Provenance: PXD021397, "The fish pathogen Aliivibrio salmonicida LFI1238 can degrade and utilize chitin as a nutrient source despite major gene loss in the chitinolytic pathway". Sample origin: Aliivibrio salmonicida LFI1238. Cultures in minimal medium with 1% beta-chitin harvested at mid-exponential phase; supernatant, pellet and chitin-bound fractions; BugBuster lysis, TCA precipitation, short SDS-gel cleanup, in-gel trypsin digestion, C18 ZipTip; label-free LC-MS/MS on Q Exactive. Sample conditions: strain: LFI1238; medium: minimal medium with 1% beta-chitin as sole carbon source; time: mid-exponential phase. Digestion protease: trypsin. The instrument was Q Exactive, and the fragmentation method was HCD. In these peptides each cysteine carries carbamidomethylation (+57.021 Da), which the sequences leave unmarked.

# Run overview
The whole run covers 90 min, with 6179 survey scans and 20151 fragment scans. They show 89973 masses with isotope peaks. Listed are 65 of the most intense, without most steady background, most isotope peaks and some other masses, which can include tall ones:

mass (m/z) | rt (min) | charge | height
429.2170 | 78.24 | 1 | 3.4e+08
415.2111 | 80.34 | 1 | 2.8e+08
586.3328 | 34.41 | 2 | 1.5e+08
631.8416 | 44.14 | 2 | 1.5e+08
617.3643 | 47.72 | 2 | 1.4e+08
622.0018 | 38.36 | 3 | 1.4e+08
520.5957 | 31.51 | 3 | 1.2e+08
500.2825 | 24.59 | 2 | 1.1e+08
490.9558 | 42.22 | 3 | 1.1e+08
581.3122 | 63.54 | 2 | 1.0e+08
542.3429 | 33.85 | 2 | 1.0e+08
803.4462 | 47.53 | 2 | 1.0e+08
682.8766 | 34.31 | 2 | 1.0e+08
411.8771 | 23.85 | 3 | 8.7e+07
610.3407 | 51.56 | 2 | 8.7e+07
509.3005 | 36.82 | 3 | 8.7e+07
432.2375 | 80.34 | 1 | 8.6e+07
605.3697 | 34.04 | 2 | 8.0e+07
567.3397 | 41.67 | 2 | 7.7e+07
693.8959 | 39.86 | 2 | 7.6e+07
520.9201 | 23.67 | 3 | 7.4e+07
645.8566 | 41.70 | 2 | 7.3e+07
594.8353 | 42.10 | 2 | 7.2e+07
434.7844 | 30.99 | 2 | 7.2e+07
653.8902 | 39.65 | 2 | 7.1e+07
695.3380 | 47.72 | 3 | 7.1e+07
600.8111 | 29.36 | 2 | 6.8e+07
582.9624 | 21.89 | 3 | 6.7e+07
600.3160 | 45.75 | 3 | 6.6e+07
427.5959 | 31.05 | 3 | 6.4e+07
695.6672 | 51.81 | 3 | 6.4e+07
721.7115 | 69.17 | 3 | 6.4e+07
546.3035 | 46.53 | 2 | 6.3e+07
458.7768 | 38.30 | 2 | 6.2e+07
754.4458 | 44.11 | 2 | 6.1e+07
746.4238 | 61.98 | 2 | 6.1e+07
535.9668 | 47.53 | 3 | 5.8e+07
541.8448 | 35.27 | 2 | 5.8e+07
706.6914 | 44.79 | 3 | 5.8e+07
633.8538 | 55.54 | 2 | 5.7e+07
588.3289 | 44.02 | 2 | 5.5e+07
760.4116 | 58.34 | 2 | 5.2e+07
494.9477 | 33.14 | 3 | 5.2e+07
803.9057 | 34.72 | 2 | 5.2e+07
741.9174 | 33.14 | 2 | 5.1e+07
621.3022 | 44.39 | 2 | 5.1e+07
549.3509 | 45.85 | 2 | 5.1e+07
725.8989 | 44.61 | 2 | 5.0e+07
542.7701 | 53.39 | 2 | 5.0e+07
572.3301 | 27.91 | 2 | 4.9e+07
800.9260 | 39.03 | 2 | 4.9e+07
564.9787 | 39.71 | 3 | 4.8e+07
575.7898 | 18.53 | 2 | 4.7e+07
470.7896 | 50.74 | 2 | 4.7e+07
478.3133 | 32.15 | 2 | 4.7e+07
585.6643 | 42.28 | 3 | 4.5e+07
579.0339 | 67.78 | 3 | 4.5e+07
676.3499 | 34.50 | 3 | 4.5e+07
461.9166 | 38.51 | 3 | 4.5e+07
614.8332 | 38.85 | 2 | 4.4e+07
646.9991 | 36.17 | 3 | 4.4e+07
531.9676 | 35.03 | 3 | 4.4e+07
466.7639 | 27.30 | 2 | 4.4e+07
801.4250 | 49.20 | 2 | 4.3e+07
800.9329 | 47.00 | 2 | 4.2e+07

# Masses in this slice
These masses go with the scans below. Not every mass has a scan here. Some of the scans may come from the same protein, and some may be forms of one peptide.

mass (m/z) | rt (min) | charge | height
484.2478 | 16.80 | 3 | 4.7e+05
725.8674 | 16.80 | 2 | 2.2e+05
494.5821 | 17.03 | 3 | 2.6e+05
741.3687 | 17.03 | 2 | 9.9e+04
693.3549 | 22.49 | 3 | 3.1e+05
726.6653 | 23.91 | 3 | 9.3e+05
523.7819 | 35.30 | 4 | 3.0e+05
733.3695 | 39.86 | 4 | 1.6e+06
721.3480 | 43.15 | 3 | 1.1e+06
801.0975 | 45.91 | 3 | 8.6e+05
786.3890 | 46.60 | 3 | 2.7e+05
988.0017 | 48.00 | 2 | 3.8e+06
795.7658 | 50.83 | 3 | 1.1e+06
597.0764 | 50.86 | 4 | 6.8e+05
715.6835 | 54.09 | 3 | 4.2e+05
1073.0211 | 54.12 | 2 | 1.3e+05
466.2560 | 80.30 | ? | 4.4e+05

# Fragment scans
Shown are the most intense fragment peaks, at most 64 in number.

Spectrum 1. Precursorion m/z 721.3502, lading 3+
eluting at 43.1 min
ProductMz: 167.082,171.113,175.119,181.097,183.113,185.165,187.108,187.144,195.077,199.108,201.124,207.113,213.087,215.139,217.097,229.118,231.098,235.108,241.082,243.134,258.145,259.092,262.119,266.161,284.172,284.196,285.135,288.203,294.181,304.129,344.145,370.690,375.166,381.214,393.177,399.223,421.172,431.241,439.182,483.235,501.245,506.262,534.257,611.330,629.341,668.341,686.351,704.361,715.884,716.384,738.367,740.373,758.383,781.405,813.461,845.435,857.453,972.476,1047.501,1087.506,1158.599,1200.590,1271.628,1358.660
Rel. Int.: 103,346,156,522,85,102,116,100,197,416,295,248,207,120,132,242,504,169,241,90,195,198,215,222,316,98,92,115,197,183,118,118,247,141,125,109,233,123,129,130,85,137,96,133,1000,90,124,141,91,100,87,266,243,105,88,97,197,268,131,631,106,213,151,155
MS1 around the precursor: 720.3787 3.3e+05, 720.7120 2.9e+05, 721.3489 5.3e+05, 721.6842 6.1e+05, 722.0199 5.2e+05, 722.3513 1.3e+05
Leading candidate: EEPTISFSAIDDVEPTFHK
ID confidence: secure
Ion assignments:
mz,ion
629.341,y5
1087.506,y9
231.098,a2
284.172,y2
972.476,y8
740.373,y6-H2O
758.383,y6
241.082,b2-H2O
266.161,y2-H2O
1200.590,y10
259.092,b2
857.453,y7
1358.660,y12
1271.628,y11
611.330,y5-H2O
483.235,PTFH internal
439.182,b4-H2O
393.177,SFSA internal
431.241,y3
370.690,y6-H2O^2
344.145,IDD internal
399.223,PTIS internal

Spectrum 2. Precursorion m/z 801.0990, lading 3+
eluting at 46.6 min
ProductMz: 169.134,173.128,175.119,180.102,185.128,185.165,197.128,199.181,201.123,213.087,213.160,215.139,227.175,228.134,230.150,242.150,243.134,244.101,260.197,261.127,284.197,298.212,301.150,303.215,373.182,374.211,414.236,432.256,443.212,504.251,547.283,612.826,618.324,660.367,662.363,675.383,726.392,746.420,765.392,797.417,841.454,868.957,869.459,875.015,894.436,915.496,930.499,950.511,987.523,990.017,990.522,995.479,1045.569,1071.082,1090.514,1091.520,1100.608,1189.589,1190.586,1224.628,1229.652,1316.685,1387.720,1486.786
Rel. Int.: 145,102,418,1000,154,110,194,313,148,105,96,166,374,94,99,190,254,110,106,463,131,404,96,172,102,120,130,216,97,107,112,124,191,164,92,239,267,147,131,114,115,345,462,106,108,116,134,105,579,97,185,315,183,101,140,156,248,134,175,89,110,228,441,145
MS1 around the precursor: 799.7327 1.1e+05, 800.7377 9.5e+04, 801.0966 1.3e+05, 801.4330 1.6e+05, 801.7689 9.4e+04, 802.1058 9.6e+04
Leading candidate: LM(ox)LQTAQLVASELGGNVLDEKR
ID confidence: secure
Ion assignments:
mz,ion
987.523,y9
261.127,b2
1387.720,y13
175.119,y1
1100.608,y10
1316.685,y12
432.256,y3
197.128,b2-CH4SO
303.215,y2
660.367,y5
1486.786,y14
930.499,y8
284.197,LVA internal
414.236,LQTA internal
374.211,b3
915.496,b8
547.283,y4
1229.652,y11
950.511,y18^2
1071.082,y20^2
301.150,QTA internal
228.134,LGG internal
Looks chimeric with: IEEALGELAPFNGLK, charge 2, m/z 800.93; its peaks: b2 243.134, y2 260.197, b4 443.212, y6 675.383, y7 746.420, y10 1045.569

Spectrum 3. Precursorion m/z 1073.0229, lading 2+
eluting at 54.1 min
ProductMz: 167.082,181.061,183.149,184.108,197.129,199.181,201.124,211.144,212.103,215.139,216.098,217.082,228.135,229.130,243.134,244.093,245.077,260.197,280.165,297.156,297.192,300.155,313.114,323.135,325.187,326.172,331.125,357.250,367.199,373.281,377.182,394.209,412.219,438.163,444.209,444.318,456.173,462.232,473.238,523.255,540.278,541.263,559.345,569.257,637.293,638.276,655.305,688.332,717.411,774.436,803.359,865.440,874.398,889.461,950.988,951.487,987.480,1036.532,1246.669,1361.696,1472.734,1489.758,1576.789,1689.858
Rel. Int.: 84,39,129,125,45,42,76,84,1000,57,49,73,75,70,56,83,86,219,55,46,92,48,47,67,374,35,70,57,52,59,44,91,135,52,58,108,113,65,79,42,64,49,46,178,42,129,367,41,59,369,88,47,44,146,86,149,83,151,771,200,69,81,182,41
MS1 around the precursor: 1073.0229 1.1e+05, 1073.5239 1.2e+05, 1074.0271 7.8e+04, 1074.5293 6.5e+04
Leading candidate: DEPNLSQDPLFDGGTDAILK
ID confidence: secure
Ion assignments:
mz,ion
212.103,PN internal
1246.669,y12
325.187,PNL internal
774.436,y8
655.305,PNLSQD internal
260.197,y2
1361.696,y13
1576.789,y15
569.257,b5
1036.532,y10
951.487,y18^2 M+1
889.461,y9
412.219,PNLS internal
638.276,b6-H2O
183.149,PL-CO internal
184.108,PN-CO internal
456.173,b4
444.318,y4
950.988,y18^2
245.077,b2
211.144,PL internal
244.093,QD internal
1489.758,y14
473.238,DPLF internal
201.124,LS internal
228.135,NL internal
217.082,a2
331.125,SQD internal
1472.734,y14-NH3
540.278,PNLSQ internal
717.411,y7
373.281,y3
444.209,LSQD internal
438.163,b4-H2O
541.263,a5
216.098,SQ internal
300.155,DAI internal
313.114,SQD-H2O internal
559.345,y5
1689.858,y16
326.172,DPL internal

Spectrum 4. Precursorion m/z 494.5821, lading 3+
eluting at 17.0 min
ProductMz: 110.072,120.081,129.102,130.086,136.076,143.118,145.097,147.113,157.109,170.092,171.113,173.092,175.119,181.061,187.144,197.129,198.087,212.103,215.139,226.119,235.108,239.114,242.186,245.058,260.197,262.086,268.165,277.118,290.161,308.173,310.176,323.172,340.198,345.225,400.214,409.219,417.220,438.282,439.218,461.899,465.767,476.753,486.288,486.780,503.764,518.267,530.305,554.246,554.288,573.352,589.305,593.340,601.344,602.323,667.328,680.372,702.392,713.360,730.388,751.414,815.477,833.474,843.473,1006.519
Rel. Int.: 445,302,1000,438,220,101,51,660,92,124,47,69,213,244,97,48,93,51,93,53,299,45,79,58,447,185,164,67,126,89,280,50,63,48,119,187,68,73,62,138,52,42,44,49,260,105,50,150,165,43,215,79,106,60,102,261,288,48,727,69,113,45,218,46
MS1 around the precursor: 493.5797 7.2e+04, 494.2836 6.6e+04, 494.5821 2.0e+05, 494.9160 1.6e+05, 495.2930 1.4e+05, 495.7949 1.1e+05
Leading candidate: NM(ox)LTPNKIDEYK
ID confidence: secure
Ion assignments:
mz,ion
129.102,y1-H2O
147.113,y1
130.086,y1-NH3
310.176,y2
503.764,y8^2
136.076,Y immonium
262.086,b2
554.288,y9^2
554.246,y4
667.328,y5
198.087,b2-CH4SO
751.414,b7-CH4SO
340.198,PNK internal
439.218,y3
245.058,b2-NH3
1006.519,y8
Looks chimeric with: ATILATGGAGR, charge 2, m/z 494.28; its peaks: b2 173.092, y1 175.119, y5 417.220, y6 518.267, y7 589.305, y8 702.392, y9 815.477

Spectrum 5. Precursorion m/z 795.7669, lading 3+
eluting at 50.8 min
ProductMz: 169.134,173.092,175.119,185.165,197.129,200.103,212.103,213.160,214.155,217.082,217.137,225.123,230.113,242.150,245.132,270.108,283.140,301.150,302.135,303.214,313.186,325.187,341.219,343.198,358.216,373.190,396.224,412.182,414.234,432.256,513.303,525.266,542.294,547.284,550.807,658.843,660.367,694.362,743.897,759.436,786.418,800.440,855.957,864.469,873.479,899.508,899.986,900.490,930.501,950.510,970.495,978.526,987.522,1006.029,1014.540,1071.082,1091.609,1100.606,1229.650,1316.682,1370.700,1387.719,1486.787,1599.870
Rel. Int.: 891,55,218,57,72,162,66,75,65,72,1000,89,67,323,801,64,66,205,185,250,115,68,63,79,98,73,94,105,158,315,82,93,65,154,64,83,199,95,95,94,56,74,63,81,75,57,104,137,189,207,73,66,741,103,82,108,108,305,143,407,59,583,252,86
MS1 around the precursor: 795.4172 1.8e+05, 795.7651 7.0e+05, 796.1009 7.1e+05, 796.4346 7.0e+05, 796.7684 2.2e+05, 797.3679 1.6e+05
Compared with scan 2, this peptide measures about 16.00 Da lighter. Recurring here: scan 2's y9, y10, y11, y12, y13, y14, y18^2 and y20^2. Moved by the same mass: scan 2's b2 to 245.132, b3 to 358.216, b8 to 899.508.
Leading candidate: LMLQTAQLVASELGGNVLDEKR
ID confidence: secure
Ion assignments:
mz,ion
217.137,a2
245.132,b2
987.522,y9
1387.719,y13
1316.682,y12
242.150,LQ internal
432.256,y3
1100.606,y10
1486.787,y14
303.214,y2
175.119,y1
950.510,y18^2
301.150,QTA internal
660.367,y5
930.501,y8
200.103,AQ internal
414.234,LQTA internal
547.284,y4
1229.650,y11
900.490,y17^2 M+1
313.186,AQL internal
1071.082,y20^2
899.986,y17^2
1006.029,y19-NH3^2
358.216,b3
743.897,y14^2
694.362,y13^2
759.436,y6
1599.870,y15
658.843,y12^2
1014.540,y19^2
864.469,y16^2
343.198,LQT internal
873.479,y7
213.160,LV internal
800.440,y15^2
970.495,y9-NH3
373.190,MLQ internal
217.082,SE internal
325.187,LQT-H2O internal
230.113,QT internal
283.140,QTA-H2O internal
212.103,QT-H2O internal
542.294,y10-NH3^2
214.155,LQ-CO internal
550.807,y10^2
855.957,y16-NH3^2
341.219,QLV internal
1370.700,y13-NH3
185.165,LV-CO internal
899.508,b8
786.418,b7
173.092,TA internal

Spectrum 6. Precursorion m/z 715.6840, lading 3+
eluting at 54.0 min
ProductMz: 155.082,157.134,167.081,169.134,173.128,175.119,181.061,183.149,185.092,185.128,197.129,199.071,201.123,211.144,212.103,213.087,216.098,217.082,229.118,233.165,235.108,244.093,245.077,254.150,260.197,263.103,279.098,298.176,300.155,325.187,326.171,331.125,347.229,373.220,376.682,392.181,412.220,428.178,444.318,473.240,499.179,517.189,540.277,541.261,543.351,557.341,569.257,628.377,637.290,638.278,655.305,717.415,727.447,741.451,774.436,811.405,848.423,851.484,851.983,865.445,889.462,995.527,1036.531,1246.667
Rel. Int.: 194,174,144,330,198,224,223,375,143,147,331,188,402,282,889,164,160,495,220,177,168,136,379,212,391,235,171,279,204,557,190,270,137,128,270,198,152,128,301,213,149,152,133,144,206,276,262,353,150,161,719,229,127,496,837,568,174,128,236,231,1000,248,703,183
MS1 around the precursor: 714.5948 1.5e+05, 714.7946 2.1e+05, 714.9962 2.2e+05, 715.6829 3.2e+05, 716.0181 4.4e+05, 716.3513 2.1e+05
The same neutral mass as scan 3, at another charge and at about the same time. The peaks in common include scan 3's b5, y2, y4, y7, y8, y9, y10 and y12.
Leading candidate: DEPNLSQDPLFDGGTDAILK
ID confidence: probable
Ion assignments:
mz,ion
889.462,y9
774.436,y8
655.305,PNLSQD internal
1036.531,y10
325.187,PNL internal
217.082,a2
260.197,y2
245.077,b2
444.318,y4
331.125,SQD internal
569.257,b5
717.415,y7
473.240,DPLF internal
300.155,DAI internal
326.171,DPL internal
1246.667,y12
638.278,b6-H2O
216.098,GGT internal
412.220,PNLS internal
541.261,a5
540.277,PNLSQ internal
428.178,SQDP internal
Looks chimeric with: NRLPAGSDLALYDIAPVTPGVAADLSHIPTPVSIK, charge 5, m/z 714.59; its peaks: y3 347.229, y5 543.351, y7 741.451, b8 811.405, b10 995.527

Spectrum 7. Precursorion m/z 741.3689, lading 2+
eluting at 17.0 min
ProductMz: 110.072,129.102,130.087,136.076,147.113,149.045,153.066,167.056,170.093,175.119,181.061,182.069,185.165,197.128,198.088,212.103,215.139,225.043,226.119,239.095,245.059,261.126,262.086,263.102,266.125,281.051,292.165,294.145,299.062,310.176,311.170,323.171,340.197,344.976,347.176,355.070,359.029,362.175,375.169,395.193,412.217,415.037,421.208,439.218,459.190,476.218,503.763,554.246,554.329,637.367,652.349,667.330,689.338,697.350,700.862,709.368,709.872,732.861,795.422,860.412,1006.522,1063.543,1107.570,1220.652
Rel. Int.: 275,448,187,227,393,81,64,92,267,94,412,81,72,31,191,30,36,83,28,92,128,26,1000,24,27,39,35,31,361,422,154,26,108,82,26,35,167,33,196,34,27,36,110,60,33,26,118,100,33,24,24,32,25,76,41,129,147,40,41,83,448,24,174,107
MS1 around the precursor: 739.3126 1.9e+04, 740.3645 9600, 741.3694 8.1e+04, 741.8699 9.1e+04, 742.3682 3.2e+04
The same neutral mass as scan 4, in a different charge state and at about the same time. Recurring here: scan 4's b2, y1, y2, y3, y4, y5, y8 and y8^2.
Leading candidate: NM(ox)LTPNKIDEYK
ID confidence: secure
Ion assignments:
mz,ion
262.086,b2
129.102,y1-H2O
1006.522,y8
310.176,y2
147.113,y1
136.076,Y immonium
375.169,b3
198.088,b2-CH4SO
130.087,y1-NH3
1107.570,y9
311.170,b3-CH4SO
709.872,precursor-CH4SO^2 M+1
709.368,precursor-CH4SO^2
245.059,b2-NH3
503.763,y8^2
421.208,y3-H2O
340.197,PNK internal
1220.652,y10
554.246,y4
697.350,PNKIDE internal
439.218,y3
795.422,y6
732.861,precursor-NH3^2
215.139,LT internal
292.165,y2-H2O
362.175,M(ox)LT internal
459.190,b4-NH3
667.330,y5
197.128,LT-H2O internal
212.103,PN internal
412.217,b4-CH4SO
476.218,b4
347.176,a3
261.126,M(ox)L internal

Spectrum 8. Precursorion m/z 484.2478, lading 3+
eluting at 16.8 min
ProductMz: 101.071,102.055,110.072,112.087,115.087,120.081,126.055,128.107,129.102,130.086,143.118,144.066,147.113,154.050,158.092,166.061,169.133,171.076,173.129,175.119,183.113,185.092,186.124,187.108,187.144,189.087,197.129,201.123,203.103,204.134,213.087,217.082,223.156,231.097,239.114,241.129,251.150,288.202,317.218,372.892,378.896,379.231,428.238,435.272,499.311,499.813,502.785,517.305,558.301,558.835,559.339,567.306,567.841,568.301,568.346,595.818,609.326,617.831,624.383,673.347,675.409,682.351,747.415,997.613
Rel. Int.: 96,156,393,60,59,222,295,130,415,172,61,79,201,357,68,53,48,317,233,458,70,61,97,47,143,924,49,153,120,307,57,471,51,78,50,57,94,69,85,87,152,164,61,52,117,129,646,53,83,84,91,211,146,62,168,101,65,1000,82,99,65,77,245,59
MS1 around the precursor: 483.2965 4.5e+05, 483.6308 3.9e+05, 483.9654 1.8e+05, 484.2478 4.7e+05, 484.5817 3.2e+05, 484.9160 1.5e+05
Leading candidate: SETETRPTNFIR
ID confidence: secure
Ion assignments:
mz,ion
617.831,y10^2
189.087,a2
502.785,y8^2
217.082,b2
175.119,y1
747.415,y6
120.081,F immonium
567.306,y9^2
102.055,E immonium
203.103,ET-CO internal
673.347,y11-H2O^2
558.301,y9-H2O^2
231.097,ET internal
682.351,y11^2
288.202,y2
158.092,y1-NH3
112.087,R-NH3 immonium
213.087,ET-H2O internal
435.272,y3

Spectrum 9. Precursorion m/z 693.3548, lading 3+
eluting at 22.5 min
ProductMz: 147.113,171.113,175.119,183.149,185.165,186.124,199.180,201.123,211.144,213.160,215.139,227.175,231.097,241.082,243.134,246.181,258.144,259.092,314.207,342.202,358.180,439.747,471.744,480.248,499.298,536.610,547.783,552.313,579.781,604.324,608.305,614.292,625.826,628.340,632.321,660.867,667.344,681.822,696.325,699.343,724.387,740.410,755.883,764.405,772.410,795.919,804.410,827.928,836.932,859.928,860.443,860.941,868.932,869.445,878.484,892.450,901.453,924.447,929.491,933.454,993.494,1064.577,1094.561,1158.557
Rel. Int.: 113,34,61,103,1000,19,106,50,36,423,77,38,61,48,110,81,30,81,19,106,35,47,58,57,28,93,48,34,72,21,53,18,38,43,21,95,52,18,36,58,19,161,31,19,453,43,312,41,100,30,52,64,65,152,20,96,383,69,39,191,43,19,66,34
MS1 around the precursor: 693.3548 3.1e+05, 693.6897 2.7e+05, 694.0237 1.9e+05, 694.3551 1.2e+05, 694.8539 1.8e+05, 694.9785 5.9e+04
Leading candidate: VIEEPIM(ox)TRPSISESM(ox)VK
ID confidence: secure
Ion assignments:
mz,ion
185.165,a2
772.410,y14-CH4SO^2
213.160,b2
901.453,y16-CH4SO^2
804.410,y14^2
933.454,y16^2
147.113,y1
243.134,IE internal
342.202,b3
183.149,PI-CO internal
836.932,y15-CH4SO^2
259.092,EE internal
246.181,y2
215.139,IE-CO internal
924.447,y16-H2O^2
868.932,y15^2
231.097,EE-CO internal
699.343,y12^2
480.248,y4
667.344,y12-CH4SO^2
201.123,SI internal
241.082,EE-H2O internal
993.494,y9
929.491,y9-CH4SO
625.826,y11^2
211.144,PI internal
696.325,y6
358.180,PIM(ox) internal
755.883,y13^2
859.928,y15-H2O^2
632.321,y6-CH4SO
314.207,a3

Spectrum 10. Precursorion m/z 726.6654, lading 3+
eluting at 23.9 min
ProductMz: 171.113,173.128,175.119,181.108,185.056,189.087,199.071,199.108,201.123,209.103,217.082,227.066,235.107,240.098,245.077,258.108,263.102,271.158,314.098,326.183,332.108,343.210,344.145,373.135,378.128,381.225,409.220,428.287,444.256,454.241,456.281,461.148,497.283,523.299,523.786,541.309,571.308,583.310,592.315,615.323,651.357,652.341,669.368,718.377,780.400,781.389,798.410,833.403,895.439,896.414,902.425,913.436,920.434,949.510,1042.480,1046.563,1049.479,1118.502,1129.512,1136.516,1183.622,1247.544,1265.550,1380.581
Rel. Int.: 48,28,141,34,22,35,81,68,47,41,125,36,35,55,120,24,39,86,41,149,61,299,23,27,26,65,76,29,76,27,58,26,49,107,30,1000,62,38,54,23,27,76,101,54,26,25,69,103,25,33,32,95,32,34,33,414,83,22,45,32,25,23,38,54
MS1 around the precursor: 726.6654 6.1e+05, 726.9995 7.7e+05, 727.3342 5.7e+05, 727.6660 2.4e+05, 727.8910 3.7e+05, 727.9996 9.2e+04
Leading candidate: KVDIDFDSESEDEQPTPAR
ID confidence: secure
Ion assignments:
mz,ion
541.309,y5
343.210,y3
326.183,y3-NH3
175.119,y1
217.082,SE internal
245.077,ED internal
523.299,y5-H2O
833.403,b7
669.368,y6
913.436,y8
271.158,y5^2
1049.479,b9
199.071,SE-H2O internal
444.256,y4
652.341,y6-NH3
798.410,y7
199.108,PT internal
571.308,b5
332.108,DSE internal
456.281,b4
240.098,EQ-H2O internal
1380.581,b12
718.377,b6
171.113,PT-CO internal
1129.512,y10
314.098,DSE-H2O internal
263.102,DF internal
1265.550,b11
227.066,ED-H2O internal
235.107,DF-CO internal
189.087,SE-CO internal
896.414,y8-NH3
1042.480,y9
902.425,b8-H2O
1136.516,b10
920.434,b8
428.287,a4
373.135,DEQ internal
651.357,y6-H2O
378.128,DFD internal
780.400,y7-H2O
461.148,ESED internal
781.389,y7-NH3
258.108,EQ internal
1247.544,b11-H2O
344.145,DID internal
1118.502,b10-H2O

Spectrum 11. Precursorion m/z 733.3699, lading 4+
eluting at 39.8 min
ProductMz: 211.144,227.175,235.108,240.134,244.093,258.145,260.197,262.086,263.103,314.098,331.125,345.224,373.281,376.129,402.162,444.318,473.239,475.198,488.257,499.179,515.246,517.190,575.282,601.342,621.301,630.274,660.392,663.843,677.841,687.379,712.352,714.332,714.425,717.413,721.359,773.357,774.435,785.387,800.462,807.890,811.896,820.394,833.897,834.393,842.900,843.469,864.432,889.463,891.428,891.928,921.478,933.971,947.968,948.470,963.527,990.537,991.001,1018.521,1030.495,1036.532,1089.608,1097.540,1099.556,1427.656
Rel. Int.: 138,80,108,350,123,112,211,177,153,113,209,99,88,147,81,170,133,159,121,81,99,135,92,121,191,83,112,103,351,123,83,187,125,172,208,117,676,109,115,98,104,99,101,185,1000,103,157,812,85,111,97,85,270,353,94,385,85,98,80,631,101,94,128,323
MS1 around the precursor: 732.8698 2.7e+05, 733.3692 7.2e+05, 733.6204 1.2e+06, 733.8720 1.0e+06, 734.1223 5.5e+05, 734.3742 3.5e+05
Compared with scan 3, this peptide measures about 785.42 Da heavier. The peaks in common include scan 3's y2, y3, y4, y7, y8, y9 and y10. Moved by the same mass: scan 3's b2 to 1030.495 (b9 here).
Leading candidate: KEPAFGRDEPNLSQDPLFDGGTDAILK
ID confidence: secure
Ion assignments:
mz,ion
842.900,b15^2
889.463,y9
774.435,y8
1036.532,y10
948.470,b17^2 M+1
677.841,b12^2
240.134,b2-H2O
947.968,b17^2
260.197,y2
331.125,SQD internal
721.359,b13^2
621.301,b11^2
834.393,b15-NH3^2
717.413,y7
444.318,y4
263.103,FD internal
211.144,PL internal
473.239,DPLF internal
244.093,QD internal
660.392,y6
258.145,b2
891.928,b16^2 M+1
785.387,b14^2
235.108,FD-CO internal
833.897,b15-H2O^2
1018.521,y10-H2O
373.281,y3
891.428,b16^2
712.352,b13-H2O^2
227.175,IL internal
1030.495,b9

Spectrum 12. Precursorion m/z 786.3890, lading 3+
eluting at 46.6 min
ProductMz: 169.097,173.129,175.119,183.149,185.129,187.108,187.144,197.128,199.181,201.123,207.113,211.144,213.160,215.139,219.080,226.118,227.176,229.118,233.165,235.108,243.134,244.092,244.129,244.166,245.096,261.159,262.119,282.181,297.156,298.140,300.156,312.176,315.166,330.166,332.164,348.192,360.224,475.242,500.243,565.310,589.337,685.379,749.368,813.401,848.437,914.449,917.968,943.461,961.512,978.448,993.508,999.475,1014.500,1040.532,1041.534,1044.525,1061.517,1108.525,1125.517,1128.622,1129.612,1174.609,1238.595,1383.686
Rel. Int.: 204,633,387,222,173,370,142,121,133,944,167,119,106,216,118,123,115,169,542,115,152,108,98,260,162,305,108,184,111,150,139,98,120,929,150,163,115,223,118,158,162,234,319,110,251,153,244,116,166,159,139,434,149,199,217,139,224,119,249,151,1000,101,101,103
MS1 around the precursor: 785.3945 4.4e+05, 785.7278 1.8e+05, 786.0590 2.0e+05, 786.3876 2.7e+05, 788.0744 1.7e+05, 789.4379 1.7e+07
Leading candidate: LFNSLEQN(deam)GLIFGDM(ox)AIYHR selected as M+2
ID confidence: uncertain
Lower-ranked matches: LFN(deam)SLEQNGLIFGDM(ox)AIYHR selected as M+2 (outside chance)
Ion assignments, taking the likeliest candidate:
mz,ion
233.165,a2
175.119,y1
261.159,b2
1125.517,y9
1061.517,y9-CH4SO
475.242,y3
978.448,y8
914.449,y8-CH4SO
1238.595,y10
312.176,y2

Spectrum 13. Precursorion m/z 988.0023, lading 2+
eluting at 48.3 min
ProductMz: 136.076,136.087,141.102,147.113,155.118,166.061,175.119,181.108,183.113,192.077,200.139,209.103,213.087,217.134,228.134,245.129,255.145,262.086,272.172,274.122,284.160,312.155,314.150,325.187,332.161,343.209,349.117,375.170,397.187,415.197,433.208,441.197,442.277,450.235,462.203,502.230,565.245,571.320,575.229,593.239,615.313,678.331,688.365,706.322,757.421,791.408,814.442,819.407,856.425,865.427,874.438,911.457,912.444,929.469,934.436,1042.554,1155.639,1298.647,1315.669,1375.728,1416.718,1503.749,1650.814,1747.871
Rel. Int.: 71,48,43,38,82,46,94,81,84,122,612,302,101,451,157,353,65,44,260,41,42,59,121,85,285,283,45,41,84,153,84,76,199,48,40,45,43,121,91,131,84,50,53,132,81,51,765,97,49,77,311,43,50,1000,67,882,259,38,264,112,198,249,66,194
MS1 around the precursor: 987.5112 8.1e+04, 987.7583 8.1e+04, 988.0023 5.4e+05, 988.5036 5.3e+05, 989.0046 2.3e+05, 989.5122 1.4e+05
Leading candidate: GLGSFGSRSVITFGSYSPR
ID confidence: outside chance
Ion assignments:
mz,ion
200.139,a3
874.438,y16^2
272.172,y2
1747.871,y16
228.134,b3
175.119,y1
136.076,Y immonium
255.145,y2-NH3
Looks chimeric with: NIPFSTCILNGSVEVAPR, charge 2, m/z 987.51; its peaks: b3 325.187, y3 343.209, y4 442.277, y5 571.320, y7 757.421, y8 814.442

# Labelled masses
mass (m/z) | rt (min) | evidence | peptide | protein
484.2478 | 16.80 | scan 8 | SETETRPTNFIR | glnS
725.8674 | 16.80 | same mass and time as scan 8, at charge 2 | SETETRPTNFIR | glnS
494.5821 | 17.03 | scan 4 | NM(ox)LTPNKIDEYK | zipA
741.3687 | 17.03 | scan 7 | NM(ox)LTPNKIDEYK | zipA
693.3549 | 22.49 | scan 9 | VIEEPIM(ox)TRPSISESM(ox)VK | zipA
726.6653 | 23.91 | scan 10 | KVDIDFDSESEDEQPTPAR | zipA
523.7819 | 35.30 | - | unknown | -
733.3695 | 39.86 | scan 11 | KEPAFGRDEPNLSQDPLFDGGTDAILK | zipA
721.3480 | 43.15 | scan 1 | EEPTISFSAIDDVEPTFHK | zipA
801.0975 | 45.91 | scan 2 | LM(ox)LQTAQLVASELGGNVLDEKR | zipA
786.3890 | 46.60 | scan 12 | LFNSLEQN(deam)GLIFGDM(ox)AIYHR selected as M+2 (uncertain) | zipA, if the peptide is right
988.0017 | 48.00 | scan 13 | GLGSFGSRSVITFGSYSPR (only a guess) | -
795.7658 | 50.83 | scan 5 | LMLQTAQLVASELGGNVLDEKR | zipA
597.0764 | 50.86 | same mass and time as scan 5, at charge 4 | LMLQTAQLVASELGGNVLDEKR | zipA
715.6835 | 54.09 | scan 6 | DEPNLSQDPLFDGGTDAILK | zipA
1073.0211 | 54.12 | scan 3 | DEPNLSQDPLFDGGTDAILK | zipA
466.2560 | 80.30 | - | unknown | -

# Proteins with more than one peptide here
- Scans 1, 2, 3, 4, 5, 6, 7, 9, 10 and 11: 7 peptides of Cell division protein ZipA (zipA, B6EJQ7). These scans cover residues 38-56, 73-99, 111-147 and 267-300 of its 308 residues. Scan 12 may belong here too.